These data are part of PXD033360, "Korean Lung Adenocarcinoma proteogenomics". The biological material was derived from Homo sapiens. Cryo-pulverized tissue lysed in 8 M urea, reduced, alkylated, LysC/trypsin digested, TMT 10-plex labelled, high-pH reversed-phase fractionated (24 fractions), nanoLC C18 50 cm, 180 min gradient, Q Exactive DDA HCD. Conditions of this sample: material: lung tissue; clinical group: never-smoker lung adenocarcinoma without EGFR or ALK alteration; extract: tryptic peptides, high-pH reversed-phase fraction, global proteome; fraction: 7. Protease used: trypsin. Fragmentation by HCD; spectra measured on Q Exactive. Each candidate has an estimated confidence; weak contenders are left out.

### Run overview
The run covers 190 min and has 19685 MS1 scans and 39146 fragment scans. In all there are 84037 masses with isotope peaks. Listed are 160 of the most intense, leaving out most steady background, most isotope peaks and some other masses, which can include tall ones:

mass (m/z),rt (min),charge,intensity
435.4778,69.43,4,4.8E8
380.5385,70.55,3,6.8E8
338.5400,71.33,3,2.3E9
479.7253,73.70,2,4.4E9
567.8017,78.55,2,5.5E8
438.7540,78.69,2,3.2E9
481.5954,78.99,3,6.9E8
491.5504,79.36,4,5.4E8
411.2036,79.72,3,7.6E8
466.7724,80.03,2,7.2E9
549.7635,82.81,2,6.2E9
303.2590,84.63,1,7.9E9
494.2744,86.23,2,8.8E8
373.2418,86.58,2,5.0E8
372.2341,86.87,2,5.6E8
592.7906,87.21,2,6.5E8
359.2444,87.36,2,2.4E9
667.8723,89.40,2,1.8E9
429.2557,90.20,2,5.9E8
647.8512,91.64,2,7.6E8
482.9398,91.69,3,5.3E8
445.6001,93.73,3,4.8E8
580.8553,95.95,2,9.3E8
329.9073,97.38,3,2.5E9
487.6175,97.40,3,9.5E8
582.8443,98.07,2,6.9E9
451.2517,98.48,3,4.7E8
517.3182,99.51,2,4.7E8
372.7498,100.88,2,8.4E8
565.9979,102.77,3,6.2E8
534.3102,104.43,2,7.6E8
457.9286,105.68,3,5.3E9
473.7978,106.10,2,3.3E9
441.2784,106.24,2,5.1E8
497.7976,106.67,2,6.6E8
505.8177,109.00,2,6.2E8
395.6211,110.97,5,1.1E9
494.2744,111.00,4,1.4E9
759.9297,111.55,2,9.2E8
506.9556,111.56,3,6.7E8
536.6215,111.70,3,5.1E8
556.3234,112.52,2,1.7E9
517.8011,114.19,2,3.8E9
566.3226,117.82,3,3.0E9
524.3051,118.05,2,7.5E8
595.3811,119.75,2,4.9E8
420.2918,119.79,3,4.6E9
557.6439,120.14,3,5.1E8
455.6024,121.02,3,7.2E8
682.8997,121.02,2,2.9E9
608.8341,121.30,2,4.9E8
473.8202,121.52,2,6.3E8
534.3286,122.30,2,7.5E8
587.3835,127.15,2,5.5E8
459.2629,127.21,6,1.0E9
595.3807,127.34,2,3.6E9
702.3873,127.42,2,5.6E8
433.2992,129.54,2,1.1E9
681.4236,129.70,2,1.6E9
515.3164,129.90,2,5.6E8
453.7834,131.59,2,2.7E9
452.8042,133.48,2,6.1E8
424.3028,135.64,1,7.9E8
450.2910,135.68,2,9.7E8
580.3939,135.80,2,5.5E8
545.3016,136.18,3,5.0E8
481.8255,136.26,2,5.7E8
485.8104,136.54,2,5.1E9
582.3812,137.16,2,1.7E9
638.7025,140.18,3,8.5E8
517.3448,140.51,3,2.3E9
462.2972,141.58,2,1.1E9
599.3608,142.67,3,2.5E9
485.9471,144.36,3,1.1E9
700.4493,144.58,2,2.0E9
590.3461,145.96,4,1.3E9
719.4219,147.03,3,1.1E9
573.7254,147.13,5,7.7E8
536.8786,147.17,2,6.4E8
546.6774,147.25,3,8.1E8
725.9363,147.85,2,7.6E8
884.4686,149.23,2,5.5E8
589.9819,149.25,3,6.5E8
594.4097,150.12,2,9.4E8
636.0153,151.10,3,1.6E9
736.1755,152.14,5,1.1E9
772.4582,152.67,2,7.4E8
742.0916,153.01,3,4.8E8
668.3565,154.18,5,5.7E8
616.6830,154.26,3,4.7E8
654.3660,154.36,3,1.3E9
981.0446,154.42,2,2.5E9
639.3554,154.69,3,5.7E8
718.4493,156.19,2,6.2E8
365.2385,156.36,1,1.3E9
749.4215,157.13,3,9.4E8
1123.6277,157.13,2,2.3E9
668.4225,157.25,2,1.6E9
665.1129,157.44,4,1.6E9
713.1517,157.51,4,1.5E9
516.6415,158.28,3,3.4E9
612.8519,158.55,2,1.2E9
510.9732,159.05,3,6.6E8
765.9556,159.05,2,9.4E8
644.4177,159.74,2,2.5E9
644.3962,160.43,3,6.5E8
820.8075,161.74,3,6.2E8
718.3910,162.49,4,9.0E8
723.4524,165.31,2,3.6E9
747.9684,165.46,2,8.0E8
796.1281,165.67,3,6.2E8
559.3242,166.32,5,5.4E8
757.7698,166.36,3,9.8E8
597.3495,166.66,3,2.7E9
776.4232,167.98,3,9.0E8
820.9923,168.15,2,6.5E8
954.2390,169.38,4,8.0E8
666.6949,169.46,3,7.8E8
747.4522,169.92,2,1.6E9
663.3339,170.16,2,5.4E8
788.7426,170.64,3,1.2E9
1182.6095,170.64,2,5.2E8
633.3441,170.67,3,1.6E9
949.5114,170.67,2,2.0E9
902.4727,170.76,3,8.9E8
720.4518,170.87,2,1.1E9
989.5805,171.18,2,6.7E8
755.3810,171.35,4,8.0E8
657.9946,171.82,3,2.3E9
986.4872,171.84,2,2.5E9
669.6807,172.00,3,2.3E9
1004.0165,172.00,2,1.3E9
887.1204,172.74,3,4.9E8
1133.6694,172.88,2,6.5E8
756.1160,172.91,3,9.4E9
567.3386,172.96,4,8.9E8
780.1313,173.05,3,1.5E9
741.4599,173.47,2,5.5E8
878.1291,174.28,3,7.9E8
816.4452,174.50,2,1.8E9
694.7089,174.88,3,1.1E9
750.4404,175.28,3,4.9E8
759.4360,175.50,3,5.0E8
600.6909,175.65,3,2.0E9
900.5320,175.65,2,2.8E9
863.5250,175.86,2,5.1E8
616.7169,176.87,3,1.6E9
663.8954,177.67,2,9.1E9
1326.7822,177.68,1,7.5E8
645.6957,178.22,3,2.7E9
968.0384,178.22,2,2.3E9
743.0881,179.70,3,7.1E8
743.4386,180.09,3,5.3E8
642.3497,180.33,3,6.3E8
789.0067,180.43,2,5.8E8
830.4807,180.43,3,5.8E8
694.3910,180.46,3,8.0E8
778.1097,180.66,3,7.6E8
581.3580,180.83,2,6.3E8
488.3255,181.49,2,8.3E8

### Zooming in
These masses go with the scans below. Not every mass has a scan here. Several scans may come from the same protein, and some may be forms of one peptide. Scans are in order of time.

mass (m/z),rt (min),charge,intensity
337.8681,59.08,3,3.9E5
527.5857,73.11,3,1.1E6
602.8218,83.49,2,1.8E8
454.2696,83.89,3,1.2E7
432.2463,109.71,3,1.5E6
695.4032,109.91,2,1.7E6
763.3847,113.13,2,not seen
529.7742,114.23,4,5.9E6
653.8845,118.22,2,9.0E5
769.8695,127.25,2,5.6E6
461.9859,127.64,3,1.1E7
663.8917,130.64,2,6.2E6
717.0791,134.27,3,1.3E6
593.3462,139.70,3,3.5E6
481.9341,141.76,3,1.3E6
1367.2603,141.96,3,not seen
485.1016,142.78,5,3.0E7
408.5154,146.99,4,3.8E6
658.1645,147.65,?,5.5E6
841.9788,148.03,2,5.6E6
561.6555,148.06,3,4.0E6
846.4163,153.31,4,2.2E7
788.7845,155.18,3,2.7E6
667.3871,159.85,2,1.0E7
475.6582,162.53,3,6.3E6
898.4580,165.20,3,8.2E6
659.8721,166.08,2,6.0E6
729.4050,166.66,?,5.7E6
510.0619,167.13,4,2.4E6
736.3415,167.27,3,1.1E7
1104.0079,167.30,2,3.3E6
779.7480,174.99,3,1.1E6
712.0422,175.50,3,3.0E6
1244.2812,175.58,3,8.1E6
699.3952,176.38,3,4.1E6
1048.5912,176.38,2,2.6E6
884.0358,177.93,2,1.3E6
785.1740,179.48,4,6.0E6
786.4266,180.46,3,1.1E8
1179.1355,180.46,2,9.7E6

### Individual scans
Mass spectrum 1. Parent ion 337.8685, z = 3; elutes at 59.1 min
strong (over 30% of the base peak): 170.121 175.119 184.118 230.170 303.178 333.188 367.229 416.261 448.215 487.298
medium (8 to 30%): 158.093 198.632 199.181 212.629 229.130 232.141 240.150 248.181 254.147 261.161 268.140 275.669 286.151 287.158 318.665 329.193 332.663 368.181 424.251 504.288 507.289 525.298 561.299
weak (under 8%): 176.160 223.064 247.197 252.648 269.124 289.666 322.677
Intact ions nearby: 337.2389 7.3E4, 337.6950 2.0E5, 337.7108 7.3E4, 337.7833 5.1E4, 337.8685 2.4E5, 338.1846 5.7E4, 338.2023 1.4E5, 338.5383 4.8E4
Best hit: (+229.16)-HGTALQR
Probability correct: 0.99
Next best: none
Source protein: Oxysterol-binding protein 1 (OSBP, P22059)
Ions assigned:
175.119 → y1+
230.170 → intact tag
184.118 → b1++
367.229 → b1+
487.298 → y4+
416.261 → y3+
303.178 → y2+
286.151 → y2-NH3+
254.147 → b3-H2O++
158.093 → y1-NH3+
212.629 → b2++
424.251 → b2+
525.298 → b3+
507.289 → b3-H2O+
289.666 → b4-H2O++

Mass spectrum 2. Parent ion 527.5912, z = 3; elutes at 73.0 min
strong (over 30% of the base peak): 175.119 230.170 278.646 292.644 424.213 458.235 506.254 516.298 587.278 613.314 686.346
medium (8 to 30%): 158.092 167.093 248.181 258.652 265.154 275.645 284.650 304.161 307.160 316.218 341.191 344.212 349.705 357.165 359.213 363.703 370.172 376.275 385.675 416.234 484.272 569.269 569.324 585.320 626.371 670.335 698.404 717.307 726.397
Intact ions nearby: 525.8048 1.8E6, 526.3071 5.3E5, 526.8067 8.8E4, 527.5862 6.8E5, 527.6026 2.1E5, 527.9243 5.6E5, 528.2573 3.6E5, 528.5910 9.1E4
Best hit: (+229.16)-NM(+15.99)GADLC(+57.02)RQDR
Probability correct: 0.90
Next best: none
Source protein: Procollagen-lysine,2-oxoglutarate 5-dioxygenase 1 (PLOD1, Q02809)
Ions assigned:
278.646 → y4-H2O++
175.119 → y1+
424.213 → y6++
506.254 → prec-CH4SO+++
230.170 → intact tag
670.335 → b5-CH4SO+
316.218 → a1+
717.307 → b5-NH3+
158.092 → y1-NH3+
484.272 → b3-CH4SO+
344.212 → b1+

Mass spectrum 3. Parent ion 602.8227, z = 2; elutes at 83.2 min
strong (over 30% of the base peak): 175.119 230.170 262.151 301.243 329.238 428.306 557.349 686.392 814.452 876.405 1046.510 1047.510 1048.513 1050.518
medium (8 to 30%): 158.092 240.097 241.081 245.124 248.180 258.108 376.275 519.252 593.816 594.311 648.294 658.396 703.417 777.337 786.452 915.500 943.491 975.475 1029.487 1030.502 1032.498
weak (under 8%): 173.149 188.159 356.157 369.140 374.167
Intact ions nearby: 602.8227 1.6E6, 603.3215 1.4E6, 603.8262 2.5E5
Best hit: (+229.16)-VVEEQESR
Probability correct: 0.99
Next best: none
Source protein: Complement C4-B (C4B, P0C0L5) (or a close relative)
Ions assigned:
262.151 → y2+
230.170 → intact tag
329.238 → b1+
557.349 → b3+
686.392 → b4+
876.405 → y7+
175.119 → y1+
301.243 → a1+
428.306 → b2+
814.452 → b5+
943.491 → b6+
519.252 → y4+
648.294 → y5+
158.092 → y1-NH3+
245.124 → y2-NH3+
777.337 → y6+
593.816 → prec-H2O++
258.108 → internal EQ
240.097 → internal EQ-H2O
658.396 → a4+
786.452 → a5+
594.311 → prec-NH3++
915.500 → a6+
374.167 → y3-NH3+

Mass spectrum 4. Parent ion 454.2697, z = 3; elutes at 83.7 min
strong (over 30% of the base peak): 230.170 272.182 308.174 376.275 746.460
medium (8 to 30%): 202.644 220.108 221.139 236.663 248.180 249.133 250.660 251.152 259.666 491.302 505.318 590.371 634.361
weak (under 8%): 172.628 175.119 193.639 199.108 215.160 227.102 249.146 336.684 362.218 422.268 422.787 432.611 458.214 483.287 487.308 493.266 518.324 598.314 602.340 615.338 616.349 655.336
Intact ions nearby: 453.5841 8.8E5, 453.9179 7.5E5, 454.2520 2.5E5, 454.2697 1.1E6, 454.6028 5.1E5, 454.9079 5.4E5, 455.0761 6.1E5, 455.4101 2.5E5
Best hit: (+229.16)-RNN(+0.98)GVVDK(+229.16)
Probability correct: 0.98
Next best: none
Source protein: Bifunctional purine biosynthesis protein ATIC (ATIC, P31939)
Ions assigned:
308.174 → b3++
376.275 → y1+
230.170 → intact tag
746.460 → y5+
491.302 → y2+
250.660 → b2++
590.371 → y3+
193.639 → b1++
483.287 → b2-NH3+
655.336 → b4-NH3+
336.684 → b4++
615.338 → b3+
493.266 → b7++
598.314 → b3-NH3+

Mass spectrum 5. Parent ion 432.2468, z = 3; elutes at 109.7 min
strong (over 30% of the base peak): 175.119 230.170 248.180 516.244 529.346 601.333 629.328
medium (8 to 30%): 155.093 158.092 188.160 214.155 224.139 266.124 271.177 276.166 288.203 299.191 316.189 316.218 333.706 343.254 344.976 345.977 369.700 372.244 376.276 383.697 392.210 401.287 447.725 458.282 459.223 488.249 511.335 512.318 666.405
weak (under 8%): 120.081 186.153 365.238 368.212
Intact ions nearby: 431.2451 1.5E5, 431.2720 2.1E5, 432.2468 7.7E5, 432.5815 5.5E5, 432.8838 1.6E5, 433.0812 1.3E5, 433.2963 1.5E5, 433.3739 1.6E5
Best hit: (+229.16)-S(-18.01)C(+57.02)GLHQLLR
Probability correct: 0.90
Next best: none
Source protein: Complement C4-B (C4B, P0C0L5) (or a close relative)
Ions assigned:
230.170 → intact tag
516.244 → b3+
529.346 → y4+
629.328 → b4+
175.119 → y1+
601.333 → a4+
666.405 → y5+
459.223 → b2+
401.287 → y3+
488.249 → a3+
512.318 → y4-NH3+
333.706 → y5++
158.092 → y1-NH3+
299.191 → b1+
511.335 → y4-H2O+
288.203 → y2+
271.177 → y2-NH3+
447.725 → b6++
383.697 → b5++
266.124 → internal HQ

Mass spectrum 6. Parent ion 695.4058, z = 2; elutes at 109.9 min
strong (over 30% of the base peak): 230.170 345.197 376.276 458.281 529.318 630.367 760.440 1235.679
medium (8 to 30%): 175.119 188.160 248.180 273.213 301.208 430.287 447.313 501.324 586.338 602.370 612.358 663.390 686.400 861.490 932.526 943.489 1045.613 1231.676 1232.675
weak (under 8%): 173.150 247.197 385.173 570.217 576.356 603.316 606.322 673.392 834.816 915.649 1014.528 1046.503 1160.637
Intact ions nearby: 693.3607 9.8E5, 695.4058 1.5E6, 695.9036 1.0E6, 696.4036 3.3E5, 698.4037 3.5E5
Best hit: (+229.16)-DLATPSEAK(+229.16)
Probability correct: 0.99
Next best: none
Source protein: Ras-responsive element-binding protein 1 (RREB1, Q92766)
Ions assigned:
230.170 → intact tag
760.440 → y5+
345.197 → b1+
529.318 → b3+
630.367 → b4+
376.276 → y1+
458.281 → b2+
447.313 → y2+
602.370 → a4+
430.287 → a2+
861.490 → y6+
686.400 → prec-H2O++
612.358 → b4-H2O+
932.526 → y7+
501.324 → a3+
1045.613 → y8+
663.390 → y4+
943.489 → b7+
576.356 → y3+
1014.528 → b8+
385.173 → internal PSEA

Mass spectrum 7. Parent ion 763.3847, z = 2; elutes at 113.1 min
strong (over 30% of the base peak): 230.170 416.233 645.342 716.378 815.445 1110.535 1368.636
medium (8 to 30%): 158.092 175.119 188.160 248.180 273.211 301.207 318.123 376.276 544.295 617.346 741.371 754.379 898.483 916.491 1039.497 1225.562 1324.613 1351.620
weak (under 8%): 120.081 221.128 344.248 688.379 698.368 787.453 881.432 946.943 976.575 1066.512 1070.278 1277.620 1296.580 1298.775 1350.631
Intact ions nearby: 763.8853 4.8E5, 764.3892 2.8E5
Best hit: (+229.16)-ADAGTAVTFQC(+57.02)R
Probability correct: 0.99
Next best: none
Source protein: Cartilage intermediate layer protein 2 (CILP2, Q8IUL8)
Ions assigned:
416.233 → b2+
1110.535 → y10+
230.170 → intact tag
716.378 → b6+
815.445 → b7+
645.342 → b5+
175.119 → y1+
1225.562 → y11+
301.207 → b1+
898.483 → b8-H2O+
273.211 → a1+
916.491 → b8+
1039.497 → y9+
318.123 → y2-NH3+
617.346 → a5+
754.379 → prec-H2O++
544.295 → b4+
158.092 → y1-NH3+
120.081 → Imm-F
688.379 → a6+
881.432 → y7+
698.368 → b6-H2O+
787.453 → a7+

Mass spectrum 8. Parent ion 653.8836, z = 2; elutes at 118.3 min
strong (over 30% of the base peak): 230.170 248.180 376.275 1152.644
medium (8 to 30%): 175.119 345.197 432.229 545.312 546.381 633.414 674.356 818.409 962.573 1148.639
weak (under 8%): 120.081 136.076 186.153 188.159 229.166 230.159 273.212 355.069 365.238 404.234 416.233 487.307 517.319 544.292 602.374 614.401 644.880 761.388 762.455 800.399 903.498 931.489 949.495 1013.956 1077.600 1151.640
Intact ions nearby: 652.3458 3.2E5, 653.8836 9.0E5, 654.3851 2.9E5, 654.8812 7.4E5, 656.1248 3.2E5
Best hit: (+229.16)-DSLESGIK(+229.16)
Probability correct: 0.99
Next best: none
Source protein: Polyribonucleotide nucleotidyltransferase 1, mitochondrial (PNPT1, Q8TCS8)
Ions assigned:
230.170 → intact tag
376.275 → y1+
674.356 → b4+
345.197 → b1+
818.409 → b6+
633.414 → y4+
432.229 → b2+
962.573 → y7+
545.312 → b3+
546.381 → y3+
762.455 → y5+
404.234 → a2+
644.880 → prec-H2O++
903.498 → a7+
800.399 → b6-H2O+
761.388 → b5+
931.489 → b7+
517.319 → a3+

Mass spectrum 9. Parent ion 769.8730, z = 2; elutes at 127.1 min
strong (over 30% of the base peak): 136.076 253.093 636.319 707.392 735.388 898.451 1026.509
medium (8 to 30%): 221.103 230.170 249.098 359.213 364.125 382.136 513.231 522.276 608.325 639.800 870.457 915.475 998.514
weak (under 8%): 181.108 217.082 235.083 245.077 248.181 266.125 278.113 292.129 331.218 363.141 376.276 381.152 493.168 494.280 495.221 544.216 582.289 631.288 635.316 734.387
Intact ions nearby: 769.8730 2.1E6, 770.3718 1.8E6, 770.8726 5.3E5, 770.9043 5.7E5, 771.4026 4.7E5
Best hit: (+229.16)-EYNVYQHDEL
Probability correct: 0.90
Next best: none
Source protein: Peptidyl-prolyl cis-trans isomerase FKBP7 (FKBP7, Q9Y680)
Ions assigned:
735.388 → b4+
636.319 → b3+
898.451 → b5+
1026.509 → b6+
253.093 → internal HD
136.076 → Imm-Y
707.392 → a4+
364.125 → internal HDE-H2O
359.213 → b1+
522.276 → b2+
230.170 → intact tag
513.231 → y4+
639.800 → b8++
870.457 → a5+
608.325 → a3+
382.136 → internal HDE
998.514 → a6+
331.218 → a1+
631.288 → b8-NH3++
217.082 → internal DE-CO
245.077 → internal DE
495.221 → y4-H2O+
381.152 → internal QHD
292.129 → internal YQ
582.289 → b7++
266.125 → internal QH
278.113 → internal YN
544.216 → internal YQHD
494.280 → a2+

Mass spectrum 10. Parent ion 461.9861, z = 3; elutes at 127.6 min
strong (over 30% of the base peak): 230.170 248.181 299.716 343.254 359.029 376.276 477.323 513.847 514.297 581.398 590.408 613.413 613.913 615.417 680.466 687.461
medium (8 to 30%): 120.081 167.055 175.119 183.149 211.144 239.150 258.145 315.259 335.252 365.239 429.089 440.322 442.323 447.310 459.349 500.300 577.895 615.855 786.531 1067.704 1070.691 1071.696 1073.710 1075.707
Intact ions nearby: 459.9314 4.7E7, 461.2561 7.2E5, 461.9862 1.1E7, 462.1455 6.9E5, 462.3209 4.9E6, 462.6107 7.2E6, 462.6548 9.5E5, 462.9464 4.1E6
Best hit: (+229.16)-IVRVPLTK(+229.16)
Probability correct: 0.99
Next best: none
Source protein: Sphingosine-1-phosphate lyase 1 (SGPL1, O95470)
Ions assigned:
230.170 → intact tag
477.323 → y2+
581.398 → b3-NH3+
299.716 → b3++
687.461 → y4+
376.276 → y1+
680.466 → b4-NH3+
343.254 → b1+
590.408 → y3+
442.323 → b2+
183.149 → internal PL-CO
315.259 → a1+
211.144 → internal PL
786.531 → y5+

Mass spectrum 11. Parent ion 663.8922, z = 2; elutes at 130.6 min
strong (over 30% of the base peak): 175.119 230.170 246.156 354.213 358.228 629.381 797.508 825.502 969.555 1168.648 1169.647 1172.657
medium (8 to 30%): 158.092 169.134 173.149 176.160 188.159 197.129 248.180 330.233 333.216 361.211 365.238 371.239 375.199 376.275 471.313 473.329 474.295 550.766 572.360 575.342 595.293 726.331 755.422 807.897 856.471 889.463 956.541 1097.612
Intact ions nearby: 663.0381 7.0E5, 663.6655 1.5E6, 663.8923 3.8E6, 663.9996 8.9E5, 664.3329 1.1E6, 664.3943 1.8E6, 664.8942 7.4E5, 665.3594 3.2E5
Best hit: (+229.16)-QLTGPVMPVR
Probability correct: 0.99
Next best: none
Source protein: Large ribosomal subunit protein eL13 (RPL13, P26373)
Ions assigned:
230.170 → intact tag
175.119 → y1+
358.228 → b1+
825.502 → b6+
354.213 → y3-NH3+
969.555 → y9+
629.381 → b4+
797.508 → a6+
856.471 → y8+
330.233 → a1+
956.541 → b7+
471.313 → b2+
371.239 → y3+
169.134 → internal PV-CO
755.422 → y7+
158.092 → y1-NH3+
572.360 → b3+
197.129 → internal PV

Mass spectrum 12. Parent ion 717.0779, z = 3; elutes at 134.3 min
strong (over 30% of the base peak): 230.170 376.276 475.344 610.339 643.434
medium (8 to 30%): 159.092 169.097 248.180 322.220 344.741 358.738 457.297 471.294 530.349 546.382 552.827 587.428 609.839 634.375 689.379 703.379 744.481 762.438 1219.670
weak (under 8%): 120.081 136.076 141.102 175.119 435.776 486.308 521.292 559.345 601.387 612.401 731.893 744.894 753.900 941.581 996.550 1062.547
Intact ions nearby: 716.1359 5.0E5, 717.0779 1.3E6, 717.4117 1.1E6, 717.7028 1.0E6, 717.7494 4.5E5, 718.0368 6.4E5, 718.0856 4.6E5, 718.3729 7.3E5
Best hit: (+229.16)-K(+229.16)EPGAYDWTPAVK(+229.16)
Probability correct: 0.99
Next best: none
Source protein: Indolethylamine N-methyltransferase (INMT, O95050)
Ions assigned:
610.339 → b7++
643.434 → y4+
376.276 → y1+
230.170 → intact tag
475.344 → y2+
546.382 → y3+
1219.670 → b7+
358.738 → b2++
471.294 → b5++
159.092 → Imm-W
703.379 → b8++
744.481 → y5+
587.428 → b1+
322.220 → y4++
169.097 → internal PA
552.827 → b6++
435.776 → b4++
136.076 → Imm-Y
744.894 → b9-H2O++
753.900 → b9++
941.581 → b5+
141.102 → internal PA-CO

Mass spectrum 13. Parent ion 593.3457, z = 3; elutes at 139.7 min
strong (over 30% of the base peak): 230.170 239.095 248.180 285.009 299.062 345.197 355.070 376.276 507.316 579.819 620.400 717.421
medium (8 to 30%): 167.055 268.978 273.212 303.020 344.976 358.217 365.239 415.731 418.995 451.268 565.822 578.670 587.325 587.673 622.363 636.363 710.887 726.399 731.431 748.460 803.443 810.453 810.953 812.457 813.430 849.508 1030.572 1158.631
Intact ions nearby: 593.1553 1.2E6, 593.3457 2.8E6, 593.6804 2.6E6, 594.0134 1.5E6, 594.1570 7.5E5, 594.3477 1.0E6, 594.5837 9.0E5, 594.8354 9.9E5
Best hit: (+229.16)-DIRESVTQIMK(+229.16)
Probability correct: 0.98
Next best: none
Source protein: Sphingosine-1-phosphate lyase 1 (SGPL1, O95470)
Ions assigned:
507.316 → y2+
230.170 → intact tag
717.421 → y10++
376.276 → y1+
345.197 → b1+
579.819 → b8++
620.400 → y3+
813.430 → b5-NH3+
849.508 → y5+
726.399 → b4-NH3+
748.460 → y4+
587.673 → prec-NH3+++
1158.631 → b8+
636.363 → b9++
731.431 → y4-NH3+
415.731 → b5++
1030.572 → b7+

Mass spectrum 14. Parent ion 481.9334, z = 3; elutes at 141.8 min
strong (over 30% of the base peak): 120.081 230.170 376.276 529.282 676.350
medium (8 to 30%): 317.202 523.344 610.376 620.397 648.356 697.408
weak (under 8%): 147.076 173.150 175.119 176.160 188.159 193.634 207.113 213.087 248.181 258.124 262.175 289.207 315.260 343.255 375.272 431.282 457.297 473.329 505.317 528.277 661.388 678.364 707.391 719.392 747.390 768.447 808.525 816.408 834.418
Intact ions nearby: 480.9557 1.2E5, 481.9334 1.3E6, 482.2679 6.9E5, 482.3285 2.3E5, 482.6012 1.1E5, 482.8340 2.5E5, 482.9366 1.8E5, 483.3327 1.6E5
Best hit: (+229.16)-SPDFASSFK(+229.16)
Probability correct: 0.99
Next best: none
Source protein: Calcium and integrin-binding protein 1 (CIB1, Q99828)
Ions assigned:
529.282 → b3+
376.276 → y1+
120.081 → Imm-F
676.350 → b4+
230.170 → intact tag
523.344 → y2+
317.202 → b1+
610.376 → y3+
697.408 → y4+
648.356 → a4+
747.390 → b5+
289.207 → a1+
719.392 → a5+
816.408 → b6-H2O+
213.087 → internal PD
768.447 → y5+
262.175 → y2++
834.418 → b6+

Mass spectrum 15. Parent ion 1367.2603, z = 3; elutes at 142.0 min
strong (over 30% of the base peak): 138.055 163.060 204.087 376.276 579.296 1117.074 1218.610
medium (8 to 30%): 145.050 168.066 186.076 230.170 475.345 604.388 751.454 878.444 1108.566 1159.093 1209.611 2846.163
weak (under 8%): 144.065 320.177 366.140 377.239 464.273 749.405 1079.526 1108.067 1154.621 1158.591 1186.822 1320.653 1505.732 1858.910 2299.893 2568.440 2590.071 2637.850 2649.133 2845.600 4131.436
Best hit: (+229.16)-FSDGLESN(+1864.63)SSTQFEVK(+229.16) via the M+2 peak
Probability correct: 0.90
Next best: none
Source protein: Complement C4-B (C4B, P0C0L5) (or a close relative)
Ions assigned:
204.087 → ox HexNAc
1218.610 → Y1++
138.055 → ox HexNAc fragment
1117.074 → Y0++
579.296 → b3+
376.276 → y1+
168.066 → ox HexNAc-2H2O
186.076 → ox HexNAc-H2O
230.170 → intact tag
475.345 → y2+
878.444 → b6+
751.454 → y4+
604.388 → y3+
1154.621 → y8+
749.405 → b5+
144.065 → ox HexNAc fragment
366.140 → ox HexHexNAc
377.239 → b1+
1079.526 → b8+
464.273 → b2+

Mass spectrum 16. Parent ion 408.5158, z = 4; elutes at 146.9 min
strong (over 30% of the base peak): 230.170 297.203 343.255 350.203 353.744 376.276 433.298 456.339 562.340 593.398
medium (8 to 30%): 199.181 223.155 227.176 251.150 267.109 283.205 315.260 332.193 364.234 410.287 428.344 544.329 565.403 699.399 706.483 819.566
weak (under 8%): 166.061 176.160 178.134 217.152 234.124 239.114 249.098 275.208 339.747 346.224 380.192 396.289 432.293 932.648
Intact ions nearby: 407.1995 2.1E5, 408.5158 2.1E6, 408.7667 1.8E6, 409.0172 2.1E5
Best hit: (+229.16)-LLHLLLHEGK(+229.16)
Probability correct: 0.99
Next best: none
Source protein: Complement C4-B (C4B, P0C0L5) (or a close relative)
Ions assigned:
456.339 → b2+
433.298 → y2+
343.255 → b1+
562.340 → y3+
297.203 → b3++
593.398 → b3+
230.170 → intact tag
353.744 → b4++
350.203 → y4++
376.276 → y1+
315.260 → a1+
251.150 → internal LH
706.483 → b4+
428.344 → a2+
819.566 → b5+
699.399 → y4+
223.155 → internal LH-CO
565.403 → a3+
544.329 → y3-H2O+
267.109 → internal HE
410.287 → b5++
227.176 → internal LL
364.234 → internal LHL
199.181 → internal LL-CO
217.152 → y2++
239.114 → internal HE-CO
249.098 → internal HE-H2O
380.192 → internal LHE
932.648 → b6+

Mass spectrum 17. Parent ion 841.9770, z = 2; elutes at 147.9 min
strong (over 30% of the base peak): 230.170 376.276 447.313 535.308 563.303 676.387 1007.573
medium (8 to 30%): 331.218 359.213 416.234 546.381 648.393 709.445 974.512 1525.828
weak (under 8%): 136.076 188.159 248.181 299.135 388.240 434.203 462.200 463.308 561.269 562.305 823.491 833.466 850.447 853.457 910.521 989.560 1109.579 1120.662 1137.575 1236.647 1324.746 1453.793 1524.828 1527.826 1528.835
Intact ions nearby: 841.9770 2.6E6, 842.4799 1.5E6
Best hit: (+229.16)-EGFIPSNYVAK(+229.16)
Probability correct: 0.99
Next best: none
Source protein: Tyrosine-protein kinase Lyn (LYN, P07948)
Ions assigned:
563.303 → b3+
1007.573 → y7+
230.170 → intact tag
676.387 → b4+
535.308 → a3+
447.313 → y2+
376.276 → y1+
416.234 → b2+
648.393 → a4+
359.213 → b1+
546.381 → y3+
331.218 → a1+
974.512 → b7+
709.445 → y4+
1137.575 → b8+
910.521 → y6+
462.200 → internal PSNY
1109.579 → a8+
1120.662 → y8+
299.135 → internal PSN
1236.647 → b9+
823.491 → y5+
136.076 → Imm-Y
388.240 → a2+
833.466 → prec-NH3++
989.560 → y7-H2O+
1324.746 → y10+
561.269 → internal PSNYV

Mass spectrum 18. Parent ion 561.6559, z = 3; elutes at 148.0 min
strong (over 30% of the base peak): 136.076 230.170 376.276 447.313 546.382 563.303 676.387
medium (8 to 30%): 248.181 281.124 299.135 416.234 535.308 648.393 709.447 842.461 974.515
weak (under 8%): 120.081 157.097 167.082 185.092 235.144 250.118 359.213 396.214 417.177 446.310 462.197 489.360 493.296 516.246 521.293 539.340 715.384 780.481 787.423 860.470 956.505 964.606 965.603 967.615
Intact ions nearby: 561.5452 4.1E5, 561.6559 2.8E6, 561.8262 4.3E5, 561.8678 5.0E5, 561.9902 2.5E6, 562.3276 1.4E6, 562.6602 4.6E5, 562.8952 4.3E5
The same neutral mass as scan 17, at another charge and at about the same time. Recurring here: scan 17's b2+, b3+, b4+, b7+, y1+, y2+, y3+ and y4+.
Best hit: (+229.16)-EGFIPSNYVAK(+229.16)
Probability correct: 0.99
Next best: none
Source protein: Tyrosine-protein kinase Lyn (LYN, P07948)
Ions assigned:
447.313 → y2+
563.303 → b3+
676.387 → b4+
376.276 → y1+
136.076 → Imm-Y
546.382 → y3+
230.170 → intact tag
535.308 → a3+
648.393 → a4+
974.515 → b7+
416.234 → b2+
281.124 → internal PSN-H2O
299.135 → internal PSN
709.447 → y4+
842.461 → b6-H2O+
860.470 → b6+
359.213 → b1+
167.082 → internal PS-H2O
185.092 → internal PS
157.097 → internal PS-CO
462.197 → internal PSNY
956.505 → b7-H2O+
120.081 → Imm-F

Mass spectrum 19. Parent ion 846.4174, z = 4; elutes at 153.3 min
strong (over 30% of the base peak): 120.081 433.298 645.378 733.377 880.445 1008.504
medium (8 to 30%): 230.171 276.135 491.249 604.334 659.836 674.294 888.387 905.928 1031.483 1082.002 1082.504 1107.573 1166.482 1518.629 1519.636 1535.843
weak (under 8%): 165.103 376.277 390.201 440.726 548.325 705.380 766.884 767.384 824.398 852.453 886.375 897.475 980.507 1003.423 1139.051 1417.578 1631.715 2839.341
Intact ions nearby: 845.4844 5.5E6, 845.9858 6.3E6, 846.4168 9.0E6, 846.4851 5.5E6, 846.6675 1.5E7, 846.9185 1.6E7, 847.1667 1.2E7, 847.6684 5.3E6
Best hit: (+229.16)-C(+57.02)TLEFQVITGGHYDVDC(+57.02)RLEDPDGK(+229.16)
Probability correct: 0.99
Next best: none
Source protein: Transmembrane emp24 domain-containing protein 7 (TMED7, Q9Y3B3) (or a close relative)
Ions assigned:
733.377 → b4+
645.378 → y4+
433.298 → y2+
1008.504 → b6+
120.081 → Imm-F
880.445 → b5+
659.836 → y9++
230.171 → intact tag
1107.573 → b7+
604.334 → b3+
276.135 → internal FQ
1082.504 → y17++ iso1
491.249 → b2+
905.928 → y13++
1082.002 → y17++
1031.483 → y16++
767.384 → y11++ iso1
766.884 → y11++
980.507 → a6+
376.277 → y1+
390.201 → b1+
705.380 → a4+
824.398 → y12++
852.453 → a5+
548.325 → y3+

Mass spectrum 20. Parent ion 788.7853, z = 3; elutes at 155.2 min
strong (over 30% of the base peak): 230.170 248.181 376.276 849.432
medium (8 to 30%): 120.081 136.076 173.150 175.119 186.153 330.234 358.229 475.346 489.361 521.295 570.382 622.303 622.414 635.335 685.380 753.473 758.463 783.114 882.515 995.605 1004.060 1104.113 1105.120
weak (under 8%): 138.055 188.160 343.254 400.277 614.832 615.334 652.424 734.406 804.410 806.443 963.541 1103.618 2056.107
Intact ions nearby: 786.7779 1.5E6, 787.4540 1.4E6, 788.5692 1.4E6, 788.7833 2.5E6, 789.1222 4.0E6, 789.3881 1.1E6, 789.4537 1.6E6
Best hit: (+229.16)-QYNVDYK(+229.16)LETYLK(+229.16)
Probability correct: 0.99
Next best: none
Source protein: COP9 signalosome complex subunit 4 (COPS4, Q9BT78)
Ions assigned:
230.170 → intact tag
376.276 → y1+
849.432 → b5+
758.463 → y8++
358.229 → b1+
753.473 → y4+
489.361 → y2+
635.335 → b3+
882.515 → y5+
136.076 → Imm-Y
1004.060 → y12++
685.380 → b7++
330.234 → a1+
995.605 → y6+
521.295 → b2+
783.114 → prec-NH3+++
652.424 → y3+
806.443 → b9++
734.406 → b4+

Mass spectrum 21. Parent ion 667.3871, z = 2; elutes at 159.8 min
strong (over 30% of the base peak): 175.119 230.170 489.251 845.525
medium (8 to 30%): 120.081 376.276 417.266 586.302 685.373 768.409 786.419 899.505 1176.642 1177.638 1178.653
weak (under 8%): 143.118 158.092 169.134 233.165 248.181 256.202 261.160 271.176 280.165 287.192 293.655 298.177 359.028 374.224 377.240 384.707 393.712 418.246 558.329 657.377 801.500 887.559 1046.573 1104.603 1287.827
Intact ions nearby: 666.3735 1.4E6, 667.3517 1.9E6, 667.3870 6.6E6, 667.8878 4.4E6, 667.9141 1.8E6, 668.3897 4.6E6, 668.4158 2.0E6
Best hit: (+229.16)-GSDPVTIFLR
Probability correct: 0.99
Next best: none
Source protein: V-set and immunoglobulin domain-containing protein 4 (VSIG4, Q9Y279)
Ions assigned:
845.525 → y7+
489.251 → b3+
230.170 → intact tag
175.119 → y1+
768.409 → b6-H2O+
786.419 → b6+
685.373 → b5+
120.081 → Imm-F
899.505 → b7+
586.302 → b4+
558.329 → internal PVTIF
657.377 → a5+
233.165 → internal IF-CO
298.177 → internal PVT
280.165 → internal PVT-H2O
271.176 → y2-NH3+
158.092 → y1-NH3+
1046.573 → b8+
261.160 → internal IF
418.246 → y3-NH3+
374.224 → b2+
287.192 → b1+

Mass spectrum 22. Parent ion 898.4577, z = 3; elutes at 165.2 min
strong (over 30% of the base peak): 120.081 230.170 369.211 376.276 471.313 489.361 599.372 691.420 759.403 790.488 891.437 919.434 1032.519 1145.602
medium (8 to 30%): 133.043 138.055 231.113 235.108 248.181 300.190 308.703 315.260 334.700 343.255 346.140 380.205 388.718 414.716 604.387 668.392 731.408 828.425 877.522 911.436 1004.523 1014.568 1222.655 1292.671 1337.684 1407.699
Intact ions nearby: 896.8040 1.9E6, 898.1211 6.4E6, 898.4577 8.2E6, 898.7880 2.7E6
Best hit: (+229.16)-LQQC(+57.02)C(+57.02)ILFDFM(+15.99)DSVSDLK(+229.16)
Probability correct: 0.90
Next best: none
Source protein: Serine/threonine-protein phosphatase 2A 56 kDa regulatory subunit alpha isoform (PPP2R5A, Q15172)
Ions assigned:
489.361 → y2+
691.420 → y4+
230.170 → intact tag
1032.519 → b6+
919.434 → b5+
376.276 → y1+
599.372 → b3+
120.081 → Imm-F
1145.602 → b7+
790.488 → y5+
471.313 → b2+
759.403 → b4+
891.437 → a5+
343.255 → b1+
1004.523 → a6+
877.522 → y6+
1407.699 → b9+
604.387 → y3+
133.043 → Imm-C(cam)
731.408 → a4+
1222.655 → y9-CH4SO+
1337.684 → y10-CH4SO+
1292.671 → b8+
315.260 → a1+

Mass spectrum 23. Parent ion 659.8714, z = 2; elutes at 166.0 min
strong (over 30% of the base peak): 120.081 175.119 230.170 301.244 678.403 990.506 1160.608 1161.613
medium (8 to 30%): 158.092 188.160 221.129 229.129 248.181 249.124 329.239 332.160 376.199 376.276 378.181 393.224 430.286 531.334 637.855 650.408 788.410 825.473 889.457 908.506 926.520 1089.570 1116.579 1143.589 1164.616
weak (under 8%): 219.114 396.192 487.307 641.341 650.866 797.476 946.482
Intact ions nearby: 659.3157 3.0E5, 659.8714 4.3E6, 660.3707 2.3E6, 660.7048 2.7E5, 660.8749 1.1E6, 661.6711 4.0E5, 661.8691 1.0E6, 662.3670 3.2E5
Best hit: (+229.16)-VTTFFTFAR
Probability correct: 0.99
Next best: none
Source protein: Protein S100-A13 (S100A13, Q99584)
Ions assigned:
230.170 → intact tag
120.081 → Imm-F
175.119 → y1+
678.403 → b4+
990.506 → y8+
301.244 → a1+
825.473 → b5+
329.239 → b1+
531.334 → b3+
926.520 → b6+
430.286 → b2+
229.129 → y2-NH3+
908.506 → b6-H2O+
158.092 → y1-NH3+
249.124 → internal TF
376.199 → y3-NH3+
889.457 → y7+
650.408 → a4+
221.129 → internal TF-CO
378.181 → internal TFF-H2O
788.410 → y6+
393.224 → y3+
797.476 → a5+
650.866 → prec-H2O++
396.192 → internal TFF
641.341 → y5+
219.114 → internal FA

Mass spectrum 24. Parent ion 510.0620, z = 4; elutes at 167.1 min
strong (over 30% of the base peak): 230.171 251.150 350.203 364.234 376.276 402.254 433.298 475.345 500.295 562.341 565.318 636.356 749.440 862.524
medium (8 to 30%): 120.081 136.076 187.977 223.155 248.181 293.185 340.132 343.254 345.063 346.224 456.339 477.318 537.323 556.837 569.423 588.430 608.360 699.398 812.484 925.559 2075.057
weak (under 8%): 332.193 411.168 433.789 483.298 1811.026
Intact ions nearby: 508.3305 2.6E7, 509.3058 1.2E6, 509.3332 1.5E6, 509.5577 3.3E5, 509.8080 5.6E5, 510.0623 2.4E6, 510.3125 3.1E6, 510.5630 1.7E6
Against scan 16, this peptide measures about 406.18 Da heavier. Recurring here: that scan's y1+, y2+, y3+, y4+ and y4++. Moved by the same mass, divided by the ion's charge: scan 16's b1+ to 749.440 (b5+ here), b2+ to 862.524 (b6+ here), b3++ to 500.295 (b7++ here), b4++ to 556.837 (b8++ here).
Best hit: (+229.16)-TAYALLHLLLHEGK(+229.16)
Probability correct: 0.99
Next best: none
Source protein: Complement C4-B (C4B, P0C0L5) (or a close relative)
Ions assigned:
636.356 → b4+
562.341 → y3+
433.298 → y2+
749.440 → b5+
565.318 → b3+
376.276 → y1+
230.171 → intact tag
251.150 → internal LH
862.524 → b6+
364.234 → internal LLH
500.295 → b7++
402.254 → b2+
350.203 → y4++
699.398 → y4+
477.318 → internal LLHL
136.076 → Imm-Y
223.155 → internal LH-CO
812.484 → y5+
556.837 → b8++
537.323 → a3+
608.360 → a4+
925.559 → y6+

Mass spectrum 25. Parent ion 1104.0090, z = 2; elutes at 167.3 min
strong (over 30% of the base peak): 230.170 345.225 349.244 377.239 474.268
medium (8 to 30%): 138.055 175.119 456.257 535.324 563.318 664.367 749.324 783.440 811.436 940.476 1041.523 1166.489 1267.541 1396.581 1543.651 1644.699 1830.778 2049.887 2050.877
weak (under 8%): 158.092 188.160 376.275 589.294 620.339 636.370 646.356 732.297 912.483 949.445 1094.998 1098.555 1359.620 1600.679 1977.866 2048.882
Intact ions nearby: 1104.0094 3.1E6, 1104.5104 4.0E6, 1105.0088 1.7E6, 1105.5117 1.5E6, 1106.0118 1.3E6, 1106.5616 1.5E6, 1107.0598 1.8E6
Best hit: (+229.16)-FWTFETGC(+57.02)TVC(+57.02)DEGLR
Probability correct: 0.99
Next best: none
Source protein: Procollagen-lysine,2-oxoglutarate 5-dioxygenase 1 (PLOD1, Q02809)
Ions assigned:
230.170 → intact tag
474.268 → y4+
377.239 → b1+
349.244 → a1+
345.225 → y3+
563.318 → b2+
940.476 → b5+
664.367 → b3+
175.119 → y1+
1644.699 → y14+
1267.541 → y11+
1830.778 → y15+
1543.651 → y13+
535.324 → a2+
1166.489 → y10+
811.436 → b4+
1041.523 → b6+
1396.581 → y12+
456.257 → y4-H2O+
749.324 → y6+
783.440 → a4+
646.356 → b3-H2O+
158.092 → y1-NH3+
912.483 → a5+
636.370 → a3+
589.294 → y5+
1098.555 → b7+
1359.620 → b9+
732.297 → y6-NH3+
949.445 → y8+
1094.998 → prec-H2O++

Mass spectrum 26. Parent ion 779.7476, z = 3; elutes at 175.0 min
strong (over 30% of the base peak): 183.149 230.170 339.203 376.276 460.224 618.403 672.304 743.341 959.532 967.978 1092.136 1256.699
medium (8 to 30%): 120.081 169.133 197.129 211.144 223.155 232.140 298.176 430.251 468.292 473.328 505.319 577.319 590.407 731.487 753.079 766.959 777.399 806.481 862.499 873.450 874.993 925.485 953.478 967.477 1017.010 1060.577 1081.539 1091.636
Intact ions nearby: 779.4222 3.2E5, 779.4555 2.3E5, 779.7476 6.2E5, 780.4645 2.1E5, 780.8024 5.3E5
Best hit: (+229.16)-DDPDAPLQPVTPLQLFEGR
Probability correct: 0.90
Next best: none
Source protein: Complement C4-B (C4B, P0C0L5) (or a close relative)
Ions assigned:
743.341 → b5+
672.304 → b4+
230.170 → intact tag
1256.699 → y11+
460.224 → b2+
959.532 → y8+
339.203 → internal PLQ
1060.577 → y9+
953.478 → b7+
120.081 → Imm-F
1081.539 → b8+
925.485 → a7+
298.176 → internal PVT
232.140 → y2+

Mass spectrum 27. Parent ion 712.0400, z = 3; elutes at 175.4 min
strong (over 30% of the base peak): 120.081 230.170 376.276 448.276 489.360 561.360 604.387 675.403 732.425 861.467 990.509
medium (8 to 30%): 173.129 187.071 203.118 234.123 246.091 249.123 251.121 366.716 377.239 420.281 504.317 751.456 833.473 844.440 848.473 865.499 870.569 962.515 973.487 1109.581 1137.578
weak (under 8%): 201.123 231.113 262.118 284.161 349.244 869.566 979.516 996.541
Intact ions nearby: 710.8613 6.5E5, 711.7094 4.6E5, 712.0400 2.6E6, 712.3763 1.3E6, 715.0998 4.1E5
Best hit: (+229.16)-FALNGEEFMNFDLK(+229.16) via the M+1 peak
Probability correct: 0.99
Next best: none
Source protein: IgG receptor FcRn large subunit p51 (FCGRT, P55899)
Ions assigned:
120.081 → Imm-F
990.509 → b7+
489.360 → y2+
376.276 → y1+
604.387 → y3+
861.467 → b6+
230.170 → intact tag
448.276 → b2+
561.360 → b3+
675.403 → b4+
732.425 → b5+
751.456 → y4+
377.239 → b1+
865.499 → y5+
1137.578 → b8+
962.515 → a7+
833.473 → a6+
848.473 → y5-NH3+
187.071 → internal GE
234.123 → internal NF-CO
246.091 → internal MN
973.487 → b7-NH3+
844.440 → b6-NH3+
1109.581 → a8+
420.281 → a2+
262.118 → internal NF
349.244 → a1+
996.541 → y6+
979.516 → y6-NH3+

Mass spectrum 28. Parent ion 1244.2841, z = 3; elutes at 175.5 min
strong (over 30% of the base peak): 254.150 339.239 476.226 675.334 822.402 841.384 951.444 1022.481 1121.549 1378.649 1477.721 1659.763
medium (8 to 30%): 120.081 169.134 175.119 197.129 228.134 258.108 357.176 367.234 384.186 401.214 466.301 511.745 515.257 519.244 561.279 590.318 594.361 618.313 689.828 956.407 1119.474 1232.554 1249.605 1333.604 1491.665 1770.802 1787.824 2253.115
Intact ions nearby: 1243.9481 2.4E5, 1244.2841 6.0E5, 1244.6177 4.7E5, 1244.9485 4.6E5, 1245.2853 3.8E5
Best hit: (+229.16)-EC(+57.02)VGFEAVQEVPVGLVQPASATLYDYYNPER via the M+1 peak
Probability correct: 0.99
Next best: none
Source protein: Complement C4-B (C4B, P0C0L5) (or a close relative)
Ions assigned:
1022.481 → b7+
1121.549 → b8+
951.444 → b6+
1659.763 → y14+
1378.649 → b10+
254.150 → internal PVG
841.384 → y6+
1477.721 → b11+
822.402 → b5+
675.334 → b4+
367.234 → internal PVGL
1249.605 → b9+
258.108 → internal QE
618.313 → b3+
169.134 → internal VP-CO
401.214 → y3+
197.129 → internal VP
519.244 → b2+
228.134 → internal VQ
466.301 → internal PVGLV
175.119 → y1+
2253.115 → y20+
594.361 → internal PVGLVQ
515.257 → y4+
1119.474 → y8+
384.186 → y3-NH3+
1770.802 → y15-NH3+
357.176 → internal VQE
956.407 → y7+
120.081 → Imm-F
1333.604 → y10+
1232.554 → y9+
590.318 → a3+
1787.824 → y15+
1491.665 → y12+

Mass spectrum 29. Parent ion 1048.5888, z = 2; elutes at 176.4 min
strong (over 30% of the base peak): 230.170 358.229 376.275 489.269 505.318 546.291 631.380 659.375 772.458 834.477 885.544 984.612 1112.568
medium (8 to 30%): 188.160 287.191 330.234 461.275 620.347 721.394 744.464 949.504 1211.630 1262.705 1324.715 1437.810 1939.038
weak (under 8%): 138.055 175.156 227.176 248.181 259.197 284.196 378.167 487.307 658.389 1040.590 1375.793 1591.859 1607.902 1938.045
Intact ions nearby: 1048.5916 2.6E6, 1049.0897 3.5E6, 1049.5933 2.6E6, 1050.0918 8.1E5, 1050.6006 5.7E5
Best hit: (+229.16)-GAMGIILVYDITDEK(+229.16)
Probability correct: 0.99
Next best: none
Source protein: Ras-related protein Rab-13 (RAB13, P51153)
Ions assigned:
659.375 → b5+
772.458 → b6+
546.291 → b4+
230.170 → intact tag
505.318 → y2+
885.544 → b7+
631.380 → a5+
358.229 → b2+
376.275 → y1+
834.477 → y5+
489.269 → b3+
984.612 → b8+
1112.568 → y7+
1262.705 → b10+
721.394 → y4+
330.234 → a2+
287.191 → b1+
620.347 → y3+
1324.715 → y9+
949.504 → y6+
1437.810 → y10+
1211.630 → y8+
461.275 → a3+
744.464 → a6+
1591.859 → b13+
487.307 → y2-H2O+
1375.793 → b11+
378.167 → internal VYD
227.176 → internal II
1607.902 → y12+
284.196 → internal GII
259.197 → a1+

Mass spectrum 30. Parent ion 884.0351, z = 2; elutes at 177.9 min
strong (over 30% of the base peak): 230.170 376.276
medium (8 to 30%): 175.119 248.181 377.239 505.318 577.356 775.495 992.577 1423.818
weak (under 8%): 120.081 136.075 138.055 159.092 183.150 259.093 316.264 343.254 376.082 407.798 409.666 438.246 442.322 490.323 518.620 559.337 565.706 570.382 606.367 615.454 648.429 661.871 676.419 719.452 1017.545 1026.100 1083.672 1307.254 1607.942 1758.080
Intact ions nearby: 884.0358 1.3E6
Best hit: (+229.16)-FLSVVSSVLTEK(+229.16)
Probability correct: 0.99
Next best: none
Source protein: Hemoglobin subunit zeta (HBZ, P02008) (or a close relative)
Ions assigned:
230.170 → intact tag
376.276 → y1+
577.356 → b3+
377.239 → b1+
505.318 → y2+
775.495 → b5+
992.577 → y7+
120.081 → Imm-F
676.419 → b4+
719.452 → y4+
490.323 → b2+
648.429 → a4+
606.367 → y3+

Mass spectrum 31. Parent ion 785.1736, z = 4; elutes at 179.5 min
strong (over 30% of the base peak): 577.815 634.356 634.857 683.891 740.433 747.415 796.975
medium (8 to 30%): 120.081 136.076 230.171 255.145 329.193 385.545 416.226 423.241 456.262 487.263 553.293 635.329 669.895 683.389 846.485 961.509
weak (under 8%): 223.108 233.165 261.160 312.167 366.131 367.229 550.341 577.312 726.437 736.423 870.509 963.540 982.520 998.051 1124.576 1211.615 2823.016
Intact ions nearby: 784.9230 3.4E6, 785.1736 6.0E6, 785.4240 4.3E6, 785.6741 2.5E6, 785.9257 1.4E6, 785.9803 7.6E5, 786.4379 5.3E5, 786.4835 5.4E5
Best hit: (+229.16)-HADK(+229.16)EDLVILFADSYDVLFASGPR via the M+1 peak
Probability correct: 0.99
Next best: none
Source protein: Procollagen-lysine,2-oxoglutarate 5-dioxygenase 1 (PLOD1, Q02809)
Ions assigned:
683.891 → b8++
740.433 → b9++
577.815 → b6++
796.975 → b10++
747.415 → y7+
634.857 → b7++ iso1
634.356 → b7++
120.081 → Imm-F
487.263 → y5+
136.076 → Imm-Y
961.509 → y9+
846.485 → y8+
456.262 → b8+++
416.226 → y4+
423.241 → b7+++
230.171 → intact tag
385.545 → b6+++
553.293 → b3+
329.193 → y3+
255.145 → y2-NH3+
312.167 → y3-NH3+
1124.576 → y10+
233.165 → internal LF-CO
870.509 → b11++
367.229 → b1+
366.131 → internal DSY
963.540 → b13++
1211.615 → y11+
261.160 → internal LF
998.051 → b14-H2O++

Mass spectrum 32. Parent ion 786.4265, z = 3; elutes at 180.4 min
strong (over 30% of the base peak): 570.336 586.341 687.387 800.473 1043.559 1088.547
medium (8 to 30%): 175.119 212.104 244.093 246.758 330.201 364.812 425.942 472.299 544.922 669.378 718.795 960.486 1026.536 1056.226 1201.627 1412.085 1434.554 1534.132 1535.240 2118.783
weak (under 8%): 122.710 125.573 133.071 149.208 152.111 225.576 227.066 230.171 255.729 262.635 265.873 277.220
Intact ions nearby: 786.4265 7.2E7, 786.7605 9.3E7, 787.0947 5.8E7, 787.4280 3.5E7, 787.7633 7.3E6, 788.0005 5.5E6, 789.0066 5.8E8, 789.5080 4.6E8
Best hit: (+229.16)-LENTLQDIIQENFPNLAR
Probability correct: 0.99
Next best: none
Source protein: LINE-1 retrotransposable element ORF1 protein (L1RE1, Q9UN81)
Ions assigned:
1043.559 → b7+
687.387 → b4+
570.336 → y5+
1088.547 → y9+
800.473 → b5+
586.341 → b3+
960.486 → y8+
1201.627 → y10+
244.093 → internal EN
669.378 → b4-H2O+
1026.536 → b7-NH3+
212.104 → internal PN
472.299 → b2+
175.119 → y1+
230.171 → intact tag

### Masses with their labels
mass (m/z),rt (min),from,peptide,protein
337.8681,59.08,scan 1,(+229.16)-HGTALQR,OSBP
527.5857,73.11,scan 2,(+229.16)-NM(+15.99)GADLC(+57.02)RQDR,PLOD1
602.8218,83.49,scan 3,(+229.16)-VVEEQESR,C4B (or a close relative)
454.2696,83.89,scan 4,(+229.16)-RNN(+0.98)GVVDK(+229.16),ATIC
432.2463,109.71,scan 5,(+229.16)-S(-18.01)C(+57.02)GLHQLLR,C4B (or a close relative)
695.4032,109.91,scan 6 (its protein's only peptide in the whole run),(+229.16)-DLATPSEAK(+229.16),RREB1 (rests on one peptide)
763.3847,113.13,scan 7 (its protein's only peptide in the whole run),(+229.16)-ADAGTAVTFQC(+57.02)R,CILP2 (rests on one peptide)
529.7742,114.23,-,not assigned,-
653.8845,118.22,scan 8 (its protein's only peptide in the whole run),(+229.16)-DSLESGIK(+229.16),PNPT1 (rests on one peptide)
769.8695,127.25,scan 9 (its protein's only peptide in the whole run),(+229.16)-EYNVYQHDEL,FKBP7 (rests on one peptide)
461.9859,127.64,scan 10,(+229.16)-IVRVPLTK(+229.16),SGPL1
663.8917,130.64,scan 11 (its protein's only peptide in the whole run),(+229.16)-QLTGPVMPVR,RPL13 (rests on one peptide)
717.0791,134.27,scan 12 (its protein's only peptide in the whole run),(+229.16)-K(+229.16)EPGAYDWTPAVK(+229.16),INMT (rests on one peptide)
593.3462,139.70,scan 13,(+229.16)-DIRESVTQIMK(+229.16),SGPL1
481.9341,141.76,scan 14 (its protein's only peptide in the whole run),(+229.16)-SPDFASSFK(+229.16),CIB1 (rests on one peptide)
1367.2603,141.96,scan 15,(+229.16)-FSDGLESN(+1864.63)SSTQFEVK(+229.16) via the M+2 peak,C4B (or a close relative)
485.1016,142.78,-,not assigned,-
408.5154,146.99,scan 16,(+229.16)-LLHLLLHEGK(+229.16),C4B (or a close relative)
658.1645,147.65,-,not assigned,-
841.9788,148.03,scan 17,(+229.16)-EGFIPSNYVAK(+229.16),LYN
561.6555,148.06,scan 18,(+229.16)-EGFIPSNYVAK(+229.16),LYN
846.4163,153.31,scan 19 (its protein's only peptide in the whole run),(+229.16)-C(+57.02)TLEFQVITGGHYDVDC(+57.02)RLEDPDGK(+229.16),TMED7 (or a close relative) (rests on one peptide)
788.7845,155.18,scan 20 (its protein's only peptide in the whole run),(+229.16)-QYNVDYK(+229.16)LETYLK(+229.16),COPS4 (rests on one peptide)
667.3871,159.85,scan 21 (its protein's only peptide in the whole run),(+229.16)-GSDPVTIFLR,VSIG4 (rests on one peptide)
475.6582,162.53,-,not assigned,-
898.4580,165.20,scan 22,(+229.16)-LQQC(+57.02)C(+57.02)ILFDFM(+15.99)DSVSDLK(+229.16),PPP2R5A
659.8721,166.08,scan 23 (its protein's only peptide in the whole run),(+229.16)-VTTFFTFAR,S100A13 (rests on one peptide)
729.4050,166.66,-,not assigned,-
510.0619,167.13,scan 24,(+229.16)-TAYALLHLLLHEGK(+229.16),C4B (or a close relative)
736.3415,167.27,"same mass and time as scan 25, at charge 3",(+229.16)-FWTFETGC(+57.02)TVC(+57.02)DEGLR,PLOD1
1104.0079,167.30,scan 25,(+229.16)-FWTFETGC(+57.02)TVC(+57.02)DEGLR,PLOD1
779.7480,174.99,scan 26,(+229.16)-DDPDAPLQPVTPLQLFEGR,C4B (or a close relative)
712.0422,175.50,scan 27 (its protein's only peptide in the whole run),(+229.16)-FALNGEEFMNFDLK(+229.16) via the M+1 peak,FCGRT (rests on one peptide)
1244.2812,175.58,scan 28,(+229.16)-EC(+57.02)VGFEAVQEVPVGLVQPASATLYDYYNPER via the M+1 peak,C4B (or a close relative)
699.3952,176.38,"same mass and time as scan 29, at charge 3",(+229.16)-GAMGIILVYDITDEK(+229.16),RAB13
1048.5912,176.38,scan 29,(+229.16)-GAMGIILVYDITDEK(+229.16),RAB13
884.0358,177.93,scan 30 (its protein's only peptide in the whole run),(+229.16)-FLSVVSSVLTEK(+229.16),HBZ (or a close relative) (rests on one peptide)
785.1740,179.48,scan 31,(+229.16)-HADK(+229.16)EDLVILFADSYDVLFASGPR via the M+1 peak,PLOD1
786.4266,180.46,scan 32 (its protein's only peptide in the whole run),(+229.16)-LENTLQDIIQENFPNLAR,L1RE1 (rests on one peptide)
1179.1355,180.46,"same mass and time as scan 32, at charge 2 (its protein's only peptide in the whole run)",(+229.16)-LENTLQDIIQENFPNLAR,L1RE1 (rests on one peptide)

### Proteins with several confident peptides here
- Scans 2, 25 and 31: 3 peptides of Procollagen-lysine,2-oxoglutarate 5-dioxygenase 1 (PLOD1, Q02809). These scans cover residues 88-111, 260-275 and 363-373 of its 727 residues.
- Scans 3, 5, 15, 16, 24, 26 and 28: 7 peptides of Complement C4-B (C4B, P0C0L5). These scans cover residues 96-104, 219-234, 1265-1278, 1429-1447, 1458-1465 and 1534-1564 of its 1744 residues. Each could also come from a close relative.
- Scans 10 and 13: 2 peptides of Sphingosine-1-phosphate lyase 1 (SGPL1, O95470). These scans cover residues 256-263 and 503-513 of its 568 residues.